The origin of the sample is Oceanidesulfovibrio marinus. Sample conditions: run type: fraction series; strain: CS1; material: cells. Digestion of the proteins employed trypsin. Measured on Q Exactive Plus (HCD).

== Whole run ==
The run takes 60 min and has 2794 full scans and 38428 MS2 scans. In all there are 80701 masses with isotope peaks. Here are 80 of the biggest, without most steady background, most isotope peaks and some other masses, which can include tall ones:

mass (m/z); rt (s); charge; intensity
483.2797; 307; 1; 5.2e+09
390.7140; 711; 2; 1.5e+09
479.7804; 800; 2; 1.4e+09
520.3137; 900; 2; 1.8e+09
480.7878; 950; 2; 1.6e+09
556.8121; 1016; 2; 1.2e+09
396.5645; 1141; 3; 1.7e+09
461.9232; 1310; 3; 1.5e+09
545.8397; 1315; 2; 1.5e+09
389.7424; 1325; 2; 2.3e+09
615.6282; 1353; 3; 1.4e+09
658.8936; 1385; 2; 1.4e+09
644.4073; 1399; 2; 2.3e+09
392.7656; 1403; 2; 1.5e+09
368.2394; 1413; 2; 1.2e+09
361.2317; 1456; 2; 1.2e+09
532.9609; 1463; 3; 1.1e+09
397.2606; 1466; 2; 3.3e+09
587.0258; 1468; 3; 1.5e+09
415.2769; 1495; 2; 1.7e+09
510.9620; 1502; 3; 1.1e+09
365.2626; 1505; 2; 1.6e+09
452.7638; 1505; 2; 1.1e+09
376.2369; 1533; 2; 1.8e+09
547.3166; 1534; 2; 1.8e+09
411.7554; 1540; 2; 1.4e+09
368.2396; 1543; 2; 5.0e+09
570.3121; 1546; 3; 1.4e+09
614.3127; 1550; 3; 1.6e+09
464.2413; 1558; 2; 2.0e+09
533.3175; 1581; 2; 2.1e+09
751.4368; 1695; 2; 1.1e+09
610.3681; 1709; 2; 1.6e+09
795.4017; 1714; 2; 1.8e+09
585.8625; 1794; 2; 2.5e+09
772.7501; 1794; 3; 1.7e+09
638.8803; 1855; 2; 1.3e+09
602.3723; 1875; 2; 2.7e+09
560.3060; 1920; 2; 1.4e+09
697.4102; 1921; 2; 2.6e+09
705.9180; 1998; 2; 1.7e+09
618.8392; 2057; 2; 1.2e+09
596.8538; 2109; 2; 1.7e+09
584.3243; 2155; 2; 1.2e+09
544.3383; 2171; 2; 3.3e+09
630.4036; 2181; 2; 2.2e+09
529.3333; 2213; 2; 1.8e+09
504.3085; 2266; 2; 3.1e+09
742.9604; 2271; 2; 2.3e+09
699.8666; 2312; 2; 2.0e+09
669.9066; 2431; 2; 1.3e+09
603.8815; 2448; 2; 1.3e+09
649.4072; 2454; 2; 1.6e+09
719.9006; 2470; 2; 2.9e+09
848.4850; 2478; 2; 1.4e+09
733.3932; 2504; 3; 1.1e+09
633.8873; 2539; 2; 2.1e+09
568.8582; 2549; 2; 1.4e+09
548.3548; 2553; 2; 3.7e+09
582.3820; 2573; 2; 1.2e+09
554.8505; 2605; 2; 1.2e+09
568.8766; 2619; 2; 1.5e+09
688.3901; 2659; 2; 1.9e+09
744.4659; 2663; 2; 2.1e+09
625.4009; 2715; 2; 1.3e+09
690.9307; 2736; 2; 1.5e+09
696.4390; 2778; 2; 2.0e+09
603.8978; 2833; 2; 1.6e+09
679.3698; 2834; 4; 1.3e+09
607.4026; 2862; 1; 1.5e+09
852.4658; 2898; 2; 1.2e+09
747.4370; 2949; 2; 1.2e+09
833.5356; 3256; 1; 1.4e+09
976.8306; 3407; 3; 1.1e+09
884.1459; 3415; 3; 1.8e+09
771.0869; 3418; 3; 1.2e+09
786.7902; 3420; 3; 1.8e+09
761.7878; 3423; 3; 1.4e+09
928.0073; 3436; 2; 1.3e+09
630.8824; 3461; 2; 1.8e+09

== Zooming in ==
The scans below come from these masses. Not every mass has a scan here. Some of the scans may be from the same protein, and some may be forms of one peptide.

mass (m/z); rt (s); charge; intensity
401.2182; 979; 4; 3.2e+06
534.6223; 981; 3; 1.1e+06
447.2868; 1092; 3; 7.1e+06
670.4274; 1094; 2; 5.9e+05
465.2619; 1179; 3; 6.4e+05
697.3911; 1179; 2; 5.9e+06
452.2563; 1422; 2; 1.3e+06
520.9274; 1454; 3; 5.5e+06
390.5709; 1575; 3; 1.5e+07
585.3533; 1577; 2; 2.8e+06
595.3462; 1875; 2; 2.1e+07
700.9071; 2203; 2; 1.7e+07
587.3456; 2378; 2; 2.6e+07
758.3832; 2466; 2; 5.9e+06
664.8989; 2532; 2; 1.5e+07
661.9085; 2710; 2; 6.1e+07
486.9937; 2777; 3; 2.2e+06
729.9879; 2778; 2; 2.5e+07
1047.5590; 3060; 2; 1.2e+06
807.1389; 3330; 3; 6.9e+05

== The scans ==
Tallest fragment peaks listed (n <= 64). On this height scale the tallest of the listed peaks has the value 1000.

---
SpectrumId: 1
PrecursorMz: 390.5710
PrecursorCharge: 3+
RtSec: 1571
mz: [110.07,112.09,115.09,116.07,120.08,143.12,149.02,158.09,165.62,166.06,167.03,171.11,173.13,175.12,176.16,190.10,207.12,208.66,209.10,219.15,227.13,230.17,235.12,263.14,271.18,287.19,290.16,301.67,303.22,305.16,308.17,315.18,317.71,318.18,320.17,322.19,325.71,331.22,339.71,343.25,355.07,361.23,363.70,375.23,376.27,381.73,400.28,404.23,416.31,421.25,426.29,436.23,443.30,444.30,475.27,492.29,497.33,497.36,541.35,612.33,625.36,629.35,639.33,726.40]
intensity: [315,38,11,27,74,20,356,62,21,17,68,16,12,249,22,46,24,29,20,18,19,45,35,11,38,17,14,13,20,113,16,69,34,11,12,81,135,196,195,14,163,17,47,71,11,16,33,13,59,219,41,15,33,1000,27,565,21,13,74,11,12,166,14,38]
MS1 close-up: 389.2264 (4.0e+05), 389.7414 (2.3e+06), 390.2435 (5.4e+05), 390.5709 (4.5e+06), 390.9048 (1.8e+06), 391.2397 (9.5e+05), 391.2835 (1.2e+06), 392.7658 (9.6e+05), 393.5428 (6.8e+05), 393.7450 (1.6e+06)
Labelled peaks:
ion	m/z
y1 +R	175.12
y2 +F	322.19
y3 +V	421.25
y4 +A	492.29
y5 +H	629.35
y5++	315.18
y6 +P	726.40
y6++	363.70
b1 +(+229.16)-T	331.22
b2 +L	444.30
b3 +P	541.35
b4++ +H	339.71
b5++ +A	375.23
y1-NH3	158.09
y2-NH3	305.16
y3-NH3	404.23
y4-NH3	475.27
y5-NH3	612.33
b2-H2O	426.29
a1	303.22
a2	416.31
int AV-CO	143.12
int AV	171.11
int PH-CO	207.12
int HA	209.10
int PH	235.12
int HAV	308.17
int AVF	318.18
imm. H	110.07
imm. R-NH3	112.09
imm. F	120.08
cleaved tag	230.17
Top hit: (+229.16)-TLPHAVFR
Confidence: 99%
Other possibilities: none found
Source protein: Glycosyltransferase (E8L03_03015, A0ABX6NCP8)

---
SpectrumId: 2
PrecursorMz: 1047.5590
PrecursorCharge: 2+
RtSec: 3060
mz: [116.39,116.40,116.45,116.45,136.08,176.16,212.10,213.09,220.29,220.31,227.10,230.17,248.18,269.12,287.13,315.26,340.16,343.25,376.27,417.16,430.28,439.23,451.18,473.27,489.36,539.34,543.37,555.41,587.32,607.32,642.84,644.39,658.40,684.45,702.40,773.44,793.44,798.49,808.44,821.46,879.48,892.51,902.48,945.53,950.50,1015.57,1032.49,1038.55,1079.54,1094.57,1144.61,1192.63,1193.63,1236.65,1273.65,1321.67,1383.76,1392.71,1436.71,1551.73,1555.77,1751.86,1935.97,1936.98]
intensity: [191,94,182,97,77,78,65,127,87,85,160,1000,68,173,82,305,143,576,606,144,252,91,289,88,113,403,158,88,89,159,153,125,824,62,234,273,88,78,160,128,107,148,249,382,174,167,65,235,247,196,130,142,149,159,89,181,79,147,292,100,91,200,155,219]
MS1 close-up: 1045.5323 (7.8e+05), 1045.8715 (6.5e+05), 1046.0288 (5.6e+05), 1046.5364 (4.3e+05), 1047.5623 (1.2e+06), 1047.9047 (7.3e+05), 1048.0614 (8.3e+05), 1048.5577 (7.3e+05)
Labelled peaks:
ion	m/z
y1 +K(+229.16)	376.27
y2 +Y	539.34
y3 +Y	702.40
y4 +A	773.44
y5 +E	902.48
y6 +I	1015.57
y7 +E	1144.61
y8 +E	1273.65
y9 +Y	1436.71
y10 +D	1551.73
y12 +SL	1751.86
b1 +(+229.16)-I	343.25
b2 +S	430.28
b3 +L	543.37
b4 +D	658.40
b5 +Y	821.46
b6 +E	950.50
b7 +E	1079.54
b8 +I	1192.63
b9 +E	1321.67
b10 +A	1392.71
b11 +Y	1555.77
a1	315.26
precursor-H2O++	1038.55
imm. Y	136.08
cleaved tag	230.17
b8 isotope	1193.63
Top hit: (+229.16)-ISLDYEEIEAYYK(+229.16)
Confidence: 99%
Other possibilities: none found
Source protein: Peptidyl-prolyl cis-trans isomerase (DQK91_06710, A0A6P1ZK03)

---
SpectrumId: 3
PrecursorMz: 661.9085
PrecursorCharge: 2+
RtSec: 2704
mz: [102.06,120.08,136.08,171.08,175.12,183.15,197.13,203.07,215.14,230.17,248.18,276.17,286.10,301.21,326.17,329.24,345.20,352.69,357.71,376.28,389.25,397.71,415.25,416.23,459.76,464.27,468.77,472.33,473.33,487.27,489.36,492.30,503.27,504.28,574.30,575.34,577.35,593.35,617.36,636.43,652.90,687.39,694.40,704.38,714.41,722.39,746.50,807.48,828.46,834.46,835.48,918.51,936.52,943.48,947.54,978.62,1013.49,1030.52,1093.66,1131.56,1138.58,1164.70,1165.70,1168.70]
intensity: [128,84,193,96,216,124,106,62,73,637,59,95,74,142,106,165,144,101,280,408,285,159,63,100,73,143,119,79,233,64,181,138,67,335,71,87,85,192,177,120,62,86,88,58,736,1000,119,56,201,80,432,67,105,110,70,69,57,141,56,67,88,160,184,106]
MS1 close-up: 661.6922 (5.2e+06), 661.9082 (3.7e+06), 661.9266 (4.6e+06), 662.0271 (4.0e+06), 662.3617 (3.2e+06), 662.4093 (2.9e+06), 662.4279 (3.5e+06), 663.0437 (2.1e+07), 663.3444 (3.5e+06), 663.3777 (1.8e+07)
Labelled peaks:
ion	m/z
y1 +K(+229.16)	376.28
y2 +L	489.36
y3 +F	636.43
y7	978.62
b1 +(+229.16)-D	345.20
b2 +A	416.23
b3 +A	487.27
b4 +S	574.30
b5 +L	687.39
b6 +F	834.46
b7 +L	947.54
precursor-H2O++	652.90
imm. F	120.08
cleaved tag	230.17
Top hit: (+229.16)-DAASLFLK(+229.16)
Confidence: 99%
Other possibilities: none found
Source protein: Peptidyl-prolyl cis-trans isomerase (DQK91_06710, A0A6P1ZK03)

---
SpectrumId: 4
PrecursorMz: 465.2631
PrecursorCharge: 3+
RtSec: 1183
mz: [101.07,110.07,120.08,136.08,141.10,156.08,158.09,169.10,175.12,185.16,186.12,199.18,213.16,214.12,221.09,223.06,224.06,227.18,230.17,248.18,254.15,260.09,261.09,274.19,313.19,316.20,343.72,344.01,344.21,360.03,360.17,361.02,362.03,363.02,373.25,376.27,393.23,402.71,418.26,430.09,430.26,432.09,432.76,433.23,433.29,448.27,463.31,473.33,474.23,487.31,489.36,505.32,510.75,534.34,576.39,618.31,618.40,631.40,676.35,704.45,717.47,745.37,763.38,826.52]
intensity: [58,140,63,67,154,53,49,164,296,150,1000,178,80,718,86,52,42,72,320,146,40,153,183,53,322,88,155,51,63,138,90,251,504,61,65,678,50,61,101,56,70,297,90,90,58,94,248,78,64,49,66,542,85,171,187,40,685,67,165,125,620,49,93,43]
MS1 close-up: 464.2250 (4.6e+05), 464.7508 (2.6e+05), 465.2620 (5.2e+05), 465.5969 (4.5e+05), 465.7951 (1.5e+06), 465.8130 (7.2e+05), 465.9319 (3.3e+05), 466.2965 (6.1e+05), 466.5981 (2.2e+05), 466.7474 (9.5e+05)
Labelled peaks:
ion	m/z
y1 +K(+229.16)	376.27
y2 +S	463.31
y3 +A	534.34
y4 +P	631.40
y4++	316.20
b1 +(+229.16)-Y	393.23
b4 +APD	676.35
b5 +S	763.38
b5-H2O	745.37
imm. Y	136.08
cleaved tag	230.17
Top hit: (+229.16)-YAPDSPASK(+229.16)
Confidence: 99%
Other possibilities: none found
Source protein: MinD/ParA family protein (E8L03_12470, A0ABX6NI05)

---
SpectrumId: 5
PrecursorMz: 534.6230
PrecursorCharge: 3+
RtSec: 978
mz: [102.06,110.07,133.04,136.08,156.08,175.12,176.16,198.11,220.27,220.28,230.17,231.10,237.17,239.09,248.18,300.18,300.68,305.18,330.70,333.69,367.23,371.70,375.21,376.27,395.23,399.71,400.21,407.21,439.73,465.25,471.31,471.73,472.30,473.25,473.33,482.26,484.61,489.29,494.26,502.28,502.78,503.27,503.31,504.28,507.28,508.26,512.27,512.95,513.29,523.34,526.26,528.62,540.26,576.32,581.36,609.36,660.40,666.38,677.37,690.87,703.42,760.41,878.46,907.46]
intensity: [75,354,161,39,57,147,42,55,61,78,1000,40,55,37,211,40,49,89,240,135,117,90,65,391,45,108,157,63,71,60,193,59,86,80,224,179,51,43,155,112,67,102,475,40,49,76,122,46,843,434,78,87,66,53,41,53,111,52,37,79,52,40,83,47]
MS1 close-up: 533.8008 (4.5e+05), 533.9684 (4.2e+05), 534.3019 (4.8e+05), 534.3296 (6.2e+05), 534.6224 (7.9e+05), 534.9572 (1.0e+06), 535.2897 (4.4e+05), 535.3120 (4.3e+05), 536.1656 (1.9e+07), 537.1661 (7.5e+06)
Labelled peaks:
ion	m/z
y1 +K(+229.16)	376.27
y2 +F	523.34
y3 +H	660.40
y3++	330.70
y4++ +E	395.23
b2 +(+229.16)-LE	472.30
b3 +H	609.36
b3++	305.18
b4 +G	666.38
b4++	333.69
b5++ +M(+15.99)	407.21
b6++ +E	471.73
b7++ +H	540.26
b6-CH4SO	878.46
a3	581.36
precursor-CH4SO+++	513.29
precursor-H2O+++	528.62
imm. E	102.06
imm. H	110.07
cleaved tag	230.17
Top hit: (+229.16)-LEHGM(+15.99)EHFK(+229.16)
Confidence: 99%
Other possibilities: none found
Source protein: MinD/ParA family protein (E8L03_12470, A0ABX6NI05)

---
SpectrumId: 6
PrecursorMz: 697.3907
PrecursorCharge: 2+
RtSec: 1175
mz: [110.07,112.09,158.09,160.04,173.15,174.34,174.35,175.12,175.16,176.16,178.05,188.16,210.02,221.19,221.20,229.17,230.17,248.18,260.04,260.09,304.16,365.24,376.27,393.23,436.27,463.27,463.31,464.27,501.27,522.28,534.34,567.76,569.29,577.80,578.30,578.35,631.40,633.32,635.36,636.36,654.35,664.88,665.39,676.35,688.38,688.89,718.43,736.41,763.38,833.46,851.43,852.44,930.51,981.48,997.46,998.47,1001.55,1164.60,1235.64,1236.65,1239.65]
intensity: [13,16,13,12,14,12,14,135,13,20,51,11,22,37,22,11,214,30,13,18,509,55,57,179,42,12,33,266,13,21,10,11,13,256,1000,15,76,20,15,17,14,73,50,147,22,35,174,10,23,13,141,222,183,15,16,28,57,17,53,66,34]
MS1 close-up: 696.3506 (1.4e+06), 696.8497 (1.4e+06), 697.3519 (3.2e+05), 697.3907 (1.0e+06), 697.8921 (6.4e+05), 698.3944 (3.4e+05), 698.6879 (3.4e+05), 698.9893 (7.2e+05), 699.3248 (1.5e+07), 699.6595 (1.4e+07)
The same neutral mass as scan 4, in a different charge state and at about the same time. Recurring here: scan 4's b1, b4, b5, y1, y2, y3 and y4.
Labelled peaks:
ion	m/z
y1 +K(+229.16)	376.27
y2 +S	463.31
y3 +A	534.34
y4 +P	631.40
y5 +S	718.43
y6 +D	833.46
y7 +P	930.51
y8 +A	1001.55
y8++	501.27
b1 +(+229.16)-Y	393.23
b2 +A	464.27
b4 +PD	676.35
b5 +S	763.38
a1	365.24
a2	436.27
precursor-H2O++	688.38
cleaved tag	230.17
precursor-H2O++ isotope	688.89
Top hit: (+229.16)-YAPDSPASK(+229.16)
Confidence: 99%
Other possibilities: none found
Source protein: MinD/ParA family protein (E8L03_12470, A0ABX6NI05)

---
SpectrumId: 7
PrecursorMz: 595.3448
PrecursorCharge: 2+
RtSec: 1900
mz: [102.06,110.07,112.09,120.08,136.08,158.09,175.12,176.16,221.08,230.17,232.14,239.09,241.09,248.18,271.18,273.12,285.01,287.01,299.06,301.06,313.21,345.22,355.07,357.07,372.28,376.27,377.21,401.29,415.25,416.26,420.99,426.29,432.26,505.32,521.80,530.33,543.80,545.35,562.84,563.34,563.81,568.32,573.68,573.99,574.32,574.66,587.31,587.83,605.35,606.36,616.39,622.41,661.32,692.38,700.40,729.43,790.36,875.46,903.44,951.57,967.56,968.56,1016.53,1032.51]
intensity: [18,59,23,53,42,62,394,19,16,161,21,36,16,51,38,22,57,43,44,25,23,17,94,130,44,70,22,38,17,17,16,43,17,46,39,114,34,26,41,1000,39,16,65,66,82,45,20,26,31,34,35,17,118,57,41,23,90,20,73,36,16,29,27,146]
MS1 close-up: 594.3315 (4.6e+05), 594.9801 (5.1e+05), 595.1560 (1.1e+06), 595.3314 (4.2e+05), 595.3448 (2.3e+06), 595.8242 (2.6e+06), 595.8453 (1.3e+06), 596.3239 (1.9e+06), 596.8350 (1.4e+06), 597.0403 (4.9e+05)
Labelled peaks:
ion	m/z
y1 +R	175.12
y6	700.40
b1 +(+229.16)-M(+15.99)	377.21
y1-NH3	158.09
y2-NH3	273.12
b2-CH4SO	426.29
b4-CH4SO	622.41
b7-CH4SO	951.57
precursor-CH4SO++	563.34
imm. R-NH3	112.09
cleaved tag	230.17
Top hit: (+229.16)-M(+15.99)IPVTLDR
Confidence: 50%
Other possibilities: none found
Source protein: PAS domain S-box protein (E8L03_20440, A0ABX6NND6), if the peptide is right

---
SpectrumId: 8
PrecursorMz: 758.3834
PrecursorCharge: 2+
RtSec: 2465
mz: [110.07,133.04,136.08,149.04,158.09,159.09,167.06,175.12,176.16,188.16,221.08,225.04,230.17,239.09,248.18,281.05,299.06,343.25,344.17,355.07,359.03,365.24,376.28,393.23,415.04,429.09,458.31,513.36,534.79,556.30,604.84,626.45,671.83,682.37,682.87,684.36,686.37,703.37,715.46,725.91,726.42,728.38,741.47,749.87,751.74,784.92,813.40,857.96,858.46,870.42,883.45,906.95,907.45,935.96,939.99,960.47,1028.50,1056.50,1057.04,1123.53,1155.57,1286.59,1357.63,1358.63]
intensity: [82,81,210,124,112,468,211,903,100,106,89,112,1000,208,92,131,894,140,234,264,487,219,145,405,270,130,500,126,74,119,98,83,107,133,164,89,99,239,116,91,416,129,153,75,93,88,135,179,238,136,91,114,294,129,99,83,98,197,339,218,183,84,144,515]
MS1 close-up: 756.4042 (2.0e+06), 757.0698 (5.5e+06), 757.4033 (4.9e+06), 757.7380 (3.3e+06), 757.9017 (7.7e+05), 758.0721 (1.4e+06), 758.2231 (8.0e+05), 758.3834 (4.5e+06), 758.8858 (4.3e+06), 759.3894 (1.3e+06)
Labelled peaks:
ion	m/z
y1 +R	175.12
y5	703.37
y7 +QE	960.47
y8 +Y	1123.53
b1 +(+229.16)-Y	393.23
b2 +Y	556.30
b3 +Q	684.36
b4 +E	813.40
b5 +G	870.42
b6 +W	1056.50
b7 +V	1155.57
y1-NH3	158.09
y2-NH3	344.17
a1	365.24
a6	1028.50
precursor-NH3++	749.87
imm. Y	136.08
imm. W	159.09
cleaved tag	230.17
Top hit: (+229.16)-YYQEGWVWR
Confidence: 99%
Other possibilities: none found
Source protein: Glycosyltransferase (E8L03_01585, A0ABX6NAS3)

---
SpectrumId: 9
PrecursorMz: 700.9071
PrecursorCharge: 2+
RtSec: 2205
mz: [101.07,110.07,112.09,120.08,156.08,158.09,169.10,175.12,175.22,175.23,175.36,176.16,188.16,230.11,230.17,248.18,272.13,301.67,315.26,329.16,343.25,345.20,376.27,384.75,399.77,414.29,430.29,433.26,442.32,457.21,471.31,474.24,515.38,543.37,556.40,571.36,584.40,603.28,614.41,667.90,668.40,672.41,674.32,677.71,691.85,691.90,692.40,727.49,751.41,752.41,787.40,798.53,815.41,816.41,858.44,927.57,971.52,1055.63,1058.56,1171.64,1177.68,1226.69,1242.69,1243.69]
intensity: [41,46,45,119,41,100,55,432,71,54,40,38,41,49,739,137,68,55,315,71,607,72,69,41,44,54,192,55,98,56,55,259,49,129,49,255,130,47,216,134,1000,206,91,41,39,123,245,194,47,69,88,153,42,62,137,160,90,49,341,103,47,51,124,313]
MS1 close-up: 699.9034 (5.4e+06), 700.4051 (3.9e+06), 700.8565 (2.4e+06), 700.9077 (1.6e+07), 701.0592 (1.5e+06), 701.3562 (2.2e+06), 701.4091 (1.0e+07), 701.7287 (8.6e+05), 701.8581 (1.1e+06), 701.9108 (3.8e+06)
Labelled peaks:
ion	m/z
y1 +R	175.12
y4 +QGN	474.24
y5 +E	603.28
y6 +A	674.32
y7 +L	787.40
y8 +A	858.44
y9 +L	971.52
y10 +S	1058.56
b1 +(+229.16)-L	343.25
b2 +S	430.29
b3 +L	543.37
b4 +A	614.41
b5 +L	727.49
b6 +A	798.53
b7 +E	927.57
b8 +Q	1055.63
b10 +GN	1226.69
y1-NH3	158.09
y2-NH3	272.13
y3-NH3	329.16
y4-NH3	457.21
a1	315.26
a3	515.38
precursor-H2O++	691.90
precursor-NH3++	692.40
imm. Q	101.07
imm. R-NH3	112.09
cleaved tag	230.17
Top hit: (+229.16)-LSLALAEQGNR
Confidence: 99%
Other possibilities: none found
Source protein: MinD/ParA family protein (E8L03_12470, A0ABX6NI05)

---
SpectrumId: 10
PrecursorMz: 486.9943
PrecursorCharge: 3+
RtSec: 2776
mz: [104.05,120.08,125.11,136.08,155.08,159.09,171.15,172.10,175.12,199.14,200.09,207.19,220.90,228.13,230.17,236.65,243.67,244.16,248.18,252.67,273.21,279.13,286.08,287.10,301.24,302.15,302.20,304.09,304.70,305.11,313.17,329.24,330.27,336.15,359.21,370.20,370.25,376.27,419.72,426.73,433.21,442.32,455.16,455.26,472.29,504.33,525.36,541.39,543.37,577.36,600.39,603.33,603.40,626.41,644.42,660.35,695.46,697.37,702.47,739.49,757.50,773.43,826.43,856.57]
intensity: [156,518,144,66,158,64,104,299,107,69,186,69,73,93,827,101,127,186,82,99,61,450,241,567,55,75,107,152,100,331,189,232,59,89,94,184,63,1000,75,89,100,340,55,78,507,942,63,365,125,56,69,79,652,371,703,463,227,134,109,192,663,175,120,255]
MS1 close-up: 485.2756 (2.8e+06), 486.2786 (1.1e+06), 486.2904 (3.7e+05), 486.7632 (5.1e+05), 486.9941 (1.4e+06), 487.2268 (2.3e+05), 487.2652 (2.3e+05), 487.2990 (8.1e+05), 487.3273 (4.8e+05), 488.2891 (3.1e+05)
Labelled peaks:
ion	m/z
y1 +K(+229.16)	376.27
y2 +Q	504.33
y2++	252.67
y3 +V	603.40
y3++	302.20
y4 +V	702.47
b1 +(+229.16)-V	329.24
b2 +L	442.32
b3 +T	543.37
b4 +T	644.42
b5 +L	757.50
b6 +V	856.57
y2-NH3++	244.16
b3-H2O	525.36
b4-H2O	626.41
b5-H2O	739.49
a1	301.24
int VV-CO	171.15
int VV	199.14
int VQ	228.13
cleaved tag	230.17
Top hit: (+229.16)-VLTTLVVQK(+229.16)
Confidence: 99%
Other possibilities: none found
Source protein: Peptidyl-prolyl cis-trans isomerase (DQK91_06710, A0A6P1ZK03)

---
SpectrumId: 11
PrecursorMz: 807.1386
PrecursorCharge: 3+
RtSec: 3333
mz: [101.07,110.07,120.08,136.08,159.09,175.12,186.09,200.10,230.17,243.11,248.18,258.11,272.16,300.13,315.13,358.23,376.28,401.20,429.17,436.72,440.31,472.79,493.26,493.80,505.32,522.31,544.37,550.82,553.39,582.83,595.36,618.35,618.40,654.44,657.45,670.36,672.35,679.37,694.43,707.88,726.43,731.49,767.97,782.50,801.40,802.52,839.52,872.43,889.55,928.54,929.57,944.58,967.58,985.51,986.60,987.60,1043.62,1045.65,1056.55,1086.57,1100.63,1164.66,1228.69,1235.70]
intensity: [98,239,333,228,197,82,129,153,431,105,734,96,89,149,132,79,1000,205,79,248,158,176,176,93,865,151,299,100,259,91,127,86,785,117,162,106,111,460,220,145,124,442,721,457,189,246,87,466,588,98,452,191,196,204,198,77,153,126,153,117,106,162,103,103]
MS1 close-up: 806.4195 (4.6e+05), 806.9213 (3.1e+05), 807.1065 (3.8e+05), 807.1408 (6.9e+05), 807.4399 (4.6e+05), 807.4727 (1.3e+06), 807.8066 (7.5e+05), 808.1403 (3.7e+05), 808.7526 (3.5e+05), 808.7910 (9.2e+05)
Labelled peaks: nothing assigned
Top hit: unassigned

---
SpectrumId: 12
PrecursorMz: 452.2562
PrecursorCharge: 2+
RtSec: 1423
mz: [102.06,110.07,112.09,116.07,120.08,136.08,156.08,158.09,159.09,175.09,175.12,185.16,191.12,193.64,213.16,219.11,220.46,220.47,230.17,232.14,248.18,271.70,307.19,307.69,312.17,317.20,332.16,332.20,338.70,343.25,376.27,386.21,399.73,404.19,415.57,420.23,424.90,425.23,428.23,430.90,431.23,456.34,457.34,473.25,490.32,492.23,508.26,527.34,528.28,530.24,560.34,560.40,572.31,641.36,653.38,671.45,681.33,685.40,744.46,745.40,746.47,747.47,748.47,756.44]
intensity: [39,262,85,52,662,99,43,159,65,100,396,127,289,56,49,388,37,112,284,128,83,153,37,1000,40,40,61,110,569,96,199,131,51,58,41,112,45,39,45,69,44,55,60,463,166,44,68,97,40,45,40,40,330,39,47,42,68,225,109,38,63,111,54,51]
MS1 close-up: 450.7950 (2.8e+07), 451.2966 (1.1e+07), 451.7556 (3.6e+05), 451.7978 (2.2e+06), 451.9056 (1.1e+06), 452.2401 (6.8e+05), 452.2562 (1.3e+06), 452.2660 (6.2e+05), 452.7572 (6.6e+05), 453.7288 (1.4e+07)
Labelled peaks:
ion	m/z
y1 +R	175.12
y2 +G	232.14
y4 +GP	386.21
y5 +S	473.25
y6 +V	572.31
y7 +L	685.40
y8 +A	756.44
b2 +FA	219.11
b3 +L	332.20
y1-NH3	158.09
y3-NH3	312.17
a2	191.12
imm. R-NH3	112.09
imm. F	120.08
Top hit: FALVSGPGR
Confidence: 99%
Other possibilities: none found
Source protein: Peptidyl-prolyl cis-trans isomerase (DQK91_06710, A0A6P1ZK03)

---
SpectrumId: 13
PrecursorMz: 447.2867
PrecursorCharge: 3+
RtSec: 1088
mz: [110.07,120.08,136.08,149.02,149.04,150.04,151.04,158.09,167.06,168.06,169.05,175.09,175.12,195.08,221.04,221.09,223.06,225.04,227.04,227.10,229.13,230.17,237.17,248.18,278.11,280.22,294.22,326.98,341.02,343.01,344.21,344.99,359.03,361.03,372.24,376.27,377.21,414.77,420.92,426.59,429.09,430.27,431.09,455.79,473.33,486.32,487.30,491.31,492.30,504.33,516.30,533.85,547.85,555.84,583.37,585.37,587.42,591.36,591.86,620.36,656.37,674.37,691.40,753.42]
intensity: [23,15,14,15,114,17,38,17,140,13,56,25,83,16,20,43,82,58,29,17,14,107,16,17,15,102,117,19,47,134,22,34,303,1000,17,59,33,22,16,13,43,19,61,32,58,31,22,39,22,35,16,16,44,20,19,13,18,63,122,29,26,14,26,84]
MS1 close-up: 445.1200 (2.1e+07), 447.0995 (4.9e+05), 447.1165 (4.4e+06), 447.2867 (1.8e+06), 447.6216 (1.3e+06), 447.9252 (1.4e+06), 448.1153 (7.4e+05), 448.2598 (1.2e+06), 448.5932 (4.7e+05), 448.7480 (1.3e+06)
Labelled peaks:
ion	m/z
y1 +R	175.12
y4 +ALA	430.27
y6 +PE	656.37
y7 +P	753.42
y7++	377.21
b1 +(+229.16)-K(+229.16)	587.42
b1++	294.22
b4++ +PPE	455.79
b5++ +A	491.31
b6++ +L	547.85
b7++ +A	583.37
y1-NH3	158.09
y2-NH3	229.13
cleaved tag	230.17
Top hit: (+229.16)-K(+229.16)PPEALAR
Confidence: 90%
Other possibilities: none found
Source protein: Glycosyltransferase (E8L03_03015, A0ABX6NCP8)

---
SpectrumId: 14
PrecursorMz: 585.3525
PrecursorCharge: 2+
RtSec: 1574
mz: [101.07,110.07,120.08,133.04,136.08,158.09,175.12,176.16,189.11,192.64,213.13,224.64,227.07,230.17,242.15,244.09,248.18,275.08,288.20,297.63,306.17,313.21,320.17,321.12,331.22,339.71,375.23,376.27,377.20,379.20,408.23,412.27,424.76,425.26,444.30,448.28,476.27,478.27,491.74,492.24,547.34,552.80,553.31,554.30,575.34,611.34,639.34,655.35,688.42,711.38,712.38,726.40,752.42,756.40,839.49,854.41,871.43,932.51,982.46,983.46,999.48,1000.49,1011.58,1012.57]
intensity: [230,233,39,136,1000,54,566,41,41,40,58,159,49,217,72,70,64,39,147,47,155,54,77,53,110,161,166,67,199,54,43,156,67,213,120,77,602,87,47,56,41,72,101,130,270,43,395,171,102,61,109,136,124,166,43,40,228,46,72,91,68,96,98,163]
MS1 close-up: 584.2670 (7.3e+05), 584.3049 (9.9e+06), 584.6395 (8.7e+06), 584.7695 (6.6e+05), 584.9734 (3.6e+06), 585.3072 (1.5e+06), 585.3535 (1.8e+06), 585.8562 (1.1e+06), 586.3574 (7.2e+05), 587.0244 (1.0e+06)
Same neutral mass as scan 1, at another charge and at about the same time. The peaks in common include that scan's b1, b2, b4++, b5++, y1 and y6.
Labelled peaks:
ion	m/z
y1 +R	175.12
y6	726.40
y7 +L	839.49
b1 +(+229.16)-T	331.22
b2 +L	444.30
b4++ +PH	339.71
b5++ +A	375.23
b6++ +V	424.76
y1-NH3	158.09
imm. H	110.07
imm. F	120.08
cleaved tag	230.17
Top hit: (+229.16)-TLPHAVFR
Confidence: 99%
Other possibilities: none found
Source protein: Glycosyltransferase (E8L03_03015, A0ABX6NCP8)
Probably co-isolated: (+229.16)-M(+15.99)VYLQDTTEHLR [z=3] - y2 288.20, y3 425.26, b2 476.27, y4 554.30, b3 639.34, y5 655.35, b4 752.42, y6 756.40, y7 871.43, y8 999.48

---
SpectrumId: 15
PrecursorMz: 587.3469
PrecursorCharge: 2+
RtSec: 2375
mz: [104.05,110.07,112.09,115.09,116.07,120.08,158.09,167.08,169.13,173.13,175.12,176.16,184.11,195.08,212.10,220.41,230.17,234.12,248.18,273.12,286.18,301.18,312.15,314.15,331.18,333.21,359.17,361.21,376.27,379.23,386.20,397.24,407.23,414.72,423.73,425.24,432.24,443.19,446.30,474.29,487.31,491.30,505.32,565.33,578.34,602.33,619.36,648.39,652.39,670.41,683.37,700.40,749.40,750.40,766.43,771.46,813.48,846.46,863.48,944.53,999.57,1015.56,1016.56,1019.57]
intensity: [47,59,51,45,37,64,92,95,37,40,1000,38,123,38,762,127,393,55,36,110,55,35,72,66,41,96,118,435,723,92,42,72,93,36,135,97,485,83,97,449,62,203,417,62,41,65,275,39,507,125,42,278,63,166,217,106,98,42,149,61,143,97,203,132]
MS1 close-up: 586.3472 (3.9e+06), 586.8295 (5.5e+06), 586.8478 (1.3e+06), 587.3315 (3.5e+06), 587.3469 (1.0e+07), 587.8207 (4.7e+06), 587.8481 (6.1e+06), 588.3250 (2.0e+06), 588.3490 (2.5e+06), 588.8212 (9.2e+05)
Labelled peaks:
ion	m/z
y1 +R	175.12
y6	700.40
y7 +I	813.48
b1 +(+229.16)-M	361.21
b2 +I	474.29
b4 +PV	670.41
b5 +T	771.46
b7 +LD	999.57
y1-NH3	158.09
y2-NH3	273.12
y3-NH3	386.20
y6-NH3	683.37
a1	333.21
a2	446.30
precursor-H2O++	578.34
imm. M	104.05
imm. R-NH3	112.09
cleaved tag	230.17
Top hit: (+229.16)-MIPVTLDR
Confidence: 80%
Other possibilities: none found
Source protein: PAS domain S-box protein (E8L03_20440, A0ABX6NND6), if the peptide is right

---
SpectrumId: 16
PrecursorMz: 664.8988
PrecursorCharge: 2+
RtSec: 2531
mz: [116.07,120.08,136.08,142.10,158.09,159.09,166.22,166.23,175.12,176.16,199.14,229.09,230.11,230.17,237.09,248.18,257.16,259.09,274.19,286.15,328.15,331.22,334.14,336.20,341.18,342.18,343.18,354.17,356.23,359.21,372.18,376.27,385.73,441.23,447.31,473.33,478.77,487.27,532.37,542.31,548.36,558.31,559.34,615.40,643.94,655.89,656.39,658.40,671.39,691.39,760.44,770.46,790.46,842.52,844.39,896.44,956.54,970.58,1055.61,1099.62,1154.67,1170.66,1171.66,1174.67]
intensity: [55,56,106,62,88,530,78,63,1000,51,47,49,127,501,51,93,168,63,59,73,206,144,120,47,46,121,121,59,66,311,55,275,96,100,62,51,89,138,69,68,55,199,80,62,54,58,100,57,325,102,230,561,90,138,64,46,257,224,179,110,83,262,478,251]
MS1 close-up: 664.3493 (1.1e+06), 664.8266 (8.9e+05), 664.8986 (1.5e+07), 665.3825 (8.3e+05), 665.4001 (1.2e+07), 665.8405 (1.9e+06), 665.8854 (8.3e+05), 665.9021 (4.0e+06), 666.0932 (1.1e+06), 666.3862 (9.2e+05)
Labelled peaks:
ion	m/z
y1 +R	175.12
y2 +V	274.19
y4 +WV	559.34
y5 +V	658.40
y7 +AI	842.52
y8 +Q	970.58
b1 +(+229.16)-E	359.21
b2 +Q	487.27
b3 +A	558.31
b4 +I	671.39
b5 +V	770.46
b6 +W	956.54
b7 +V	1055.61
b8 +V	1154.67
y1-NH3	158.09
y2-NH3	257.16
y3-NH3	356.23
y4-NH3	542.31
a1	331.22
precursor-H2O++	655.89
precursor-NH3++	656.39
int VV	199.14
int VW	286.15
imm. W	159.09
cleaved tag	230.17
Top hit: (+229.16)-EQAIVWVVR
Confidence: 99%
Other possibilities: none found
Source protein: PAS domain S-box protein (E8L03_20440, A0ABX6NND6)

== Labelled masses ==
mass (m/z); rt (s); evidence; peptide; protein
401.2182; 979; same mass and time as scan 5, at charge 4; (+229.16)-LEHGM(+15.99)EHFK(+229.16); MinD/ParA family protein (A0ABX6NI05)
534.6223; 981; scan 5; (+229.16)-LEHGM(+15.99)EHFK(+229.16); MinD/ParA family protein (A0ABX6NI05)
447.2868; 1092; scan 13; (+229.16)-K(+229.16)PPEALAR; Glycosyltransferase (A0ABX6NCP8)
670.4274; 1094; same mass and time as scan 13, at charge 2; (+229.16)-K(+229.16)PPEALAR; Glycosyltransferase (A0ABX6NCP8)
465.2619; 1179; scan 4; (+229.16)-YAPDSPASK(+229.16); MinD/ParA family protein (A0ABX6NI05)
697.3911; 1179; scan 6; (+229.16)-YAPDSPASK(+229.16); MinD/ParA family protein (A0ABX6NI05)
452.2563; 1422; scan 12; FALVSGPGR; Peptidyl-prolyl cis-trans isomerase (A0A6P1ZK03)
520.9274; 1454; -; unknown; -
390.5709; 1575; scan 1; (+229.16)-TLPHAVFR; Glycosyltransferase (A0ABX6NCP8)
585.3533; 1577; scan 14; (+229.16)-TLPHAVFR; Glycosyltransferase (A0ABX6NCP8)
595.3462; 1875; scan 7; (+229.16)-M(+15.99)IPVTLDR (only a guess); PAS domain S-box protein (A0ABX6NND6), if the peptide is right
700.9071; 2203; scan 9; (+229.16)-LSLALAEQGNR; MinD/ParA family protein (A0ABX6NI05)
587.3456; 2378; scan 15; (+229.16)-MIPVTLDR (uncertain); PAS domain S-box protein (A0ABX6NND6), if the peptide is right
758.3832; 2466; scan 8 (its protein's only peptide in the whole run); (+229.16)-YYQEGWVWR; Glycosyltransferase (A0ABX6NAS3) (rests on one peptide)
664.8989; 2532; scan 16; (+229.16)-EQAIVWVVR; PAS domain S-box protein (A0ABX6NND6)
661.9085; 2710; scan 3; (+229.16)-DAASLFLK(+229.16); Peptidyl-prolyl cis-trans isomerase (A0A6P1ZK03)
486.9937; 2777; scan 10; (+229.16)-VLTTLVVQK(+229.16); Peptidyl-prolyl cis-trans isomerase (A0A6P1ZK03)
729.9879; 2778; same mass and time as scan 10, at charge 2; (+229.16)-VLTTLVVQK(+229.16); Peptidyl-prolyl cis-trans isomerase (A0A6P1ZK03)
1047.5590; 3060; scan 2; (+229.16)-ISLDYEEIEAYYK(+229.16); Peptidyl-prolyl cis-trans isomerase (A0A6P1ZK03)
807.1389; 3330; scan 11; unknown; -

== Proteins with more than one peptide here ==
- Scans 1, 13 and 14: 2 peptides of Glycosyltransferase (E8L03_03015, A0ABX6NCP8). These scans cover residues 266-273 and 278-285 of its 418 residues.
- Scans 2, 3, 10 and 12: 4 peptides of Peptidyl-prolyl cis-trans isomerase (DQK91_06710, A0A6P1ZK03). These scans cover residues 73-81, 151-163, 177-185 and 190-197 of its 377 residues.
- Scans 4, 5, 6 and 9: 3 peptides of MinD/ParA family protein (E8L03_12470, A0ABX6NI05). These scans cover residues 27-37, 165-173 and 230-238 of its 272 residues.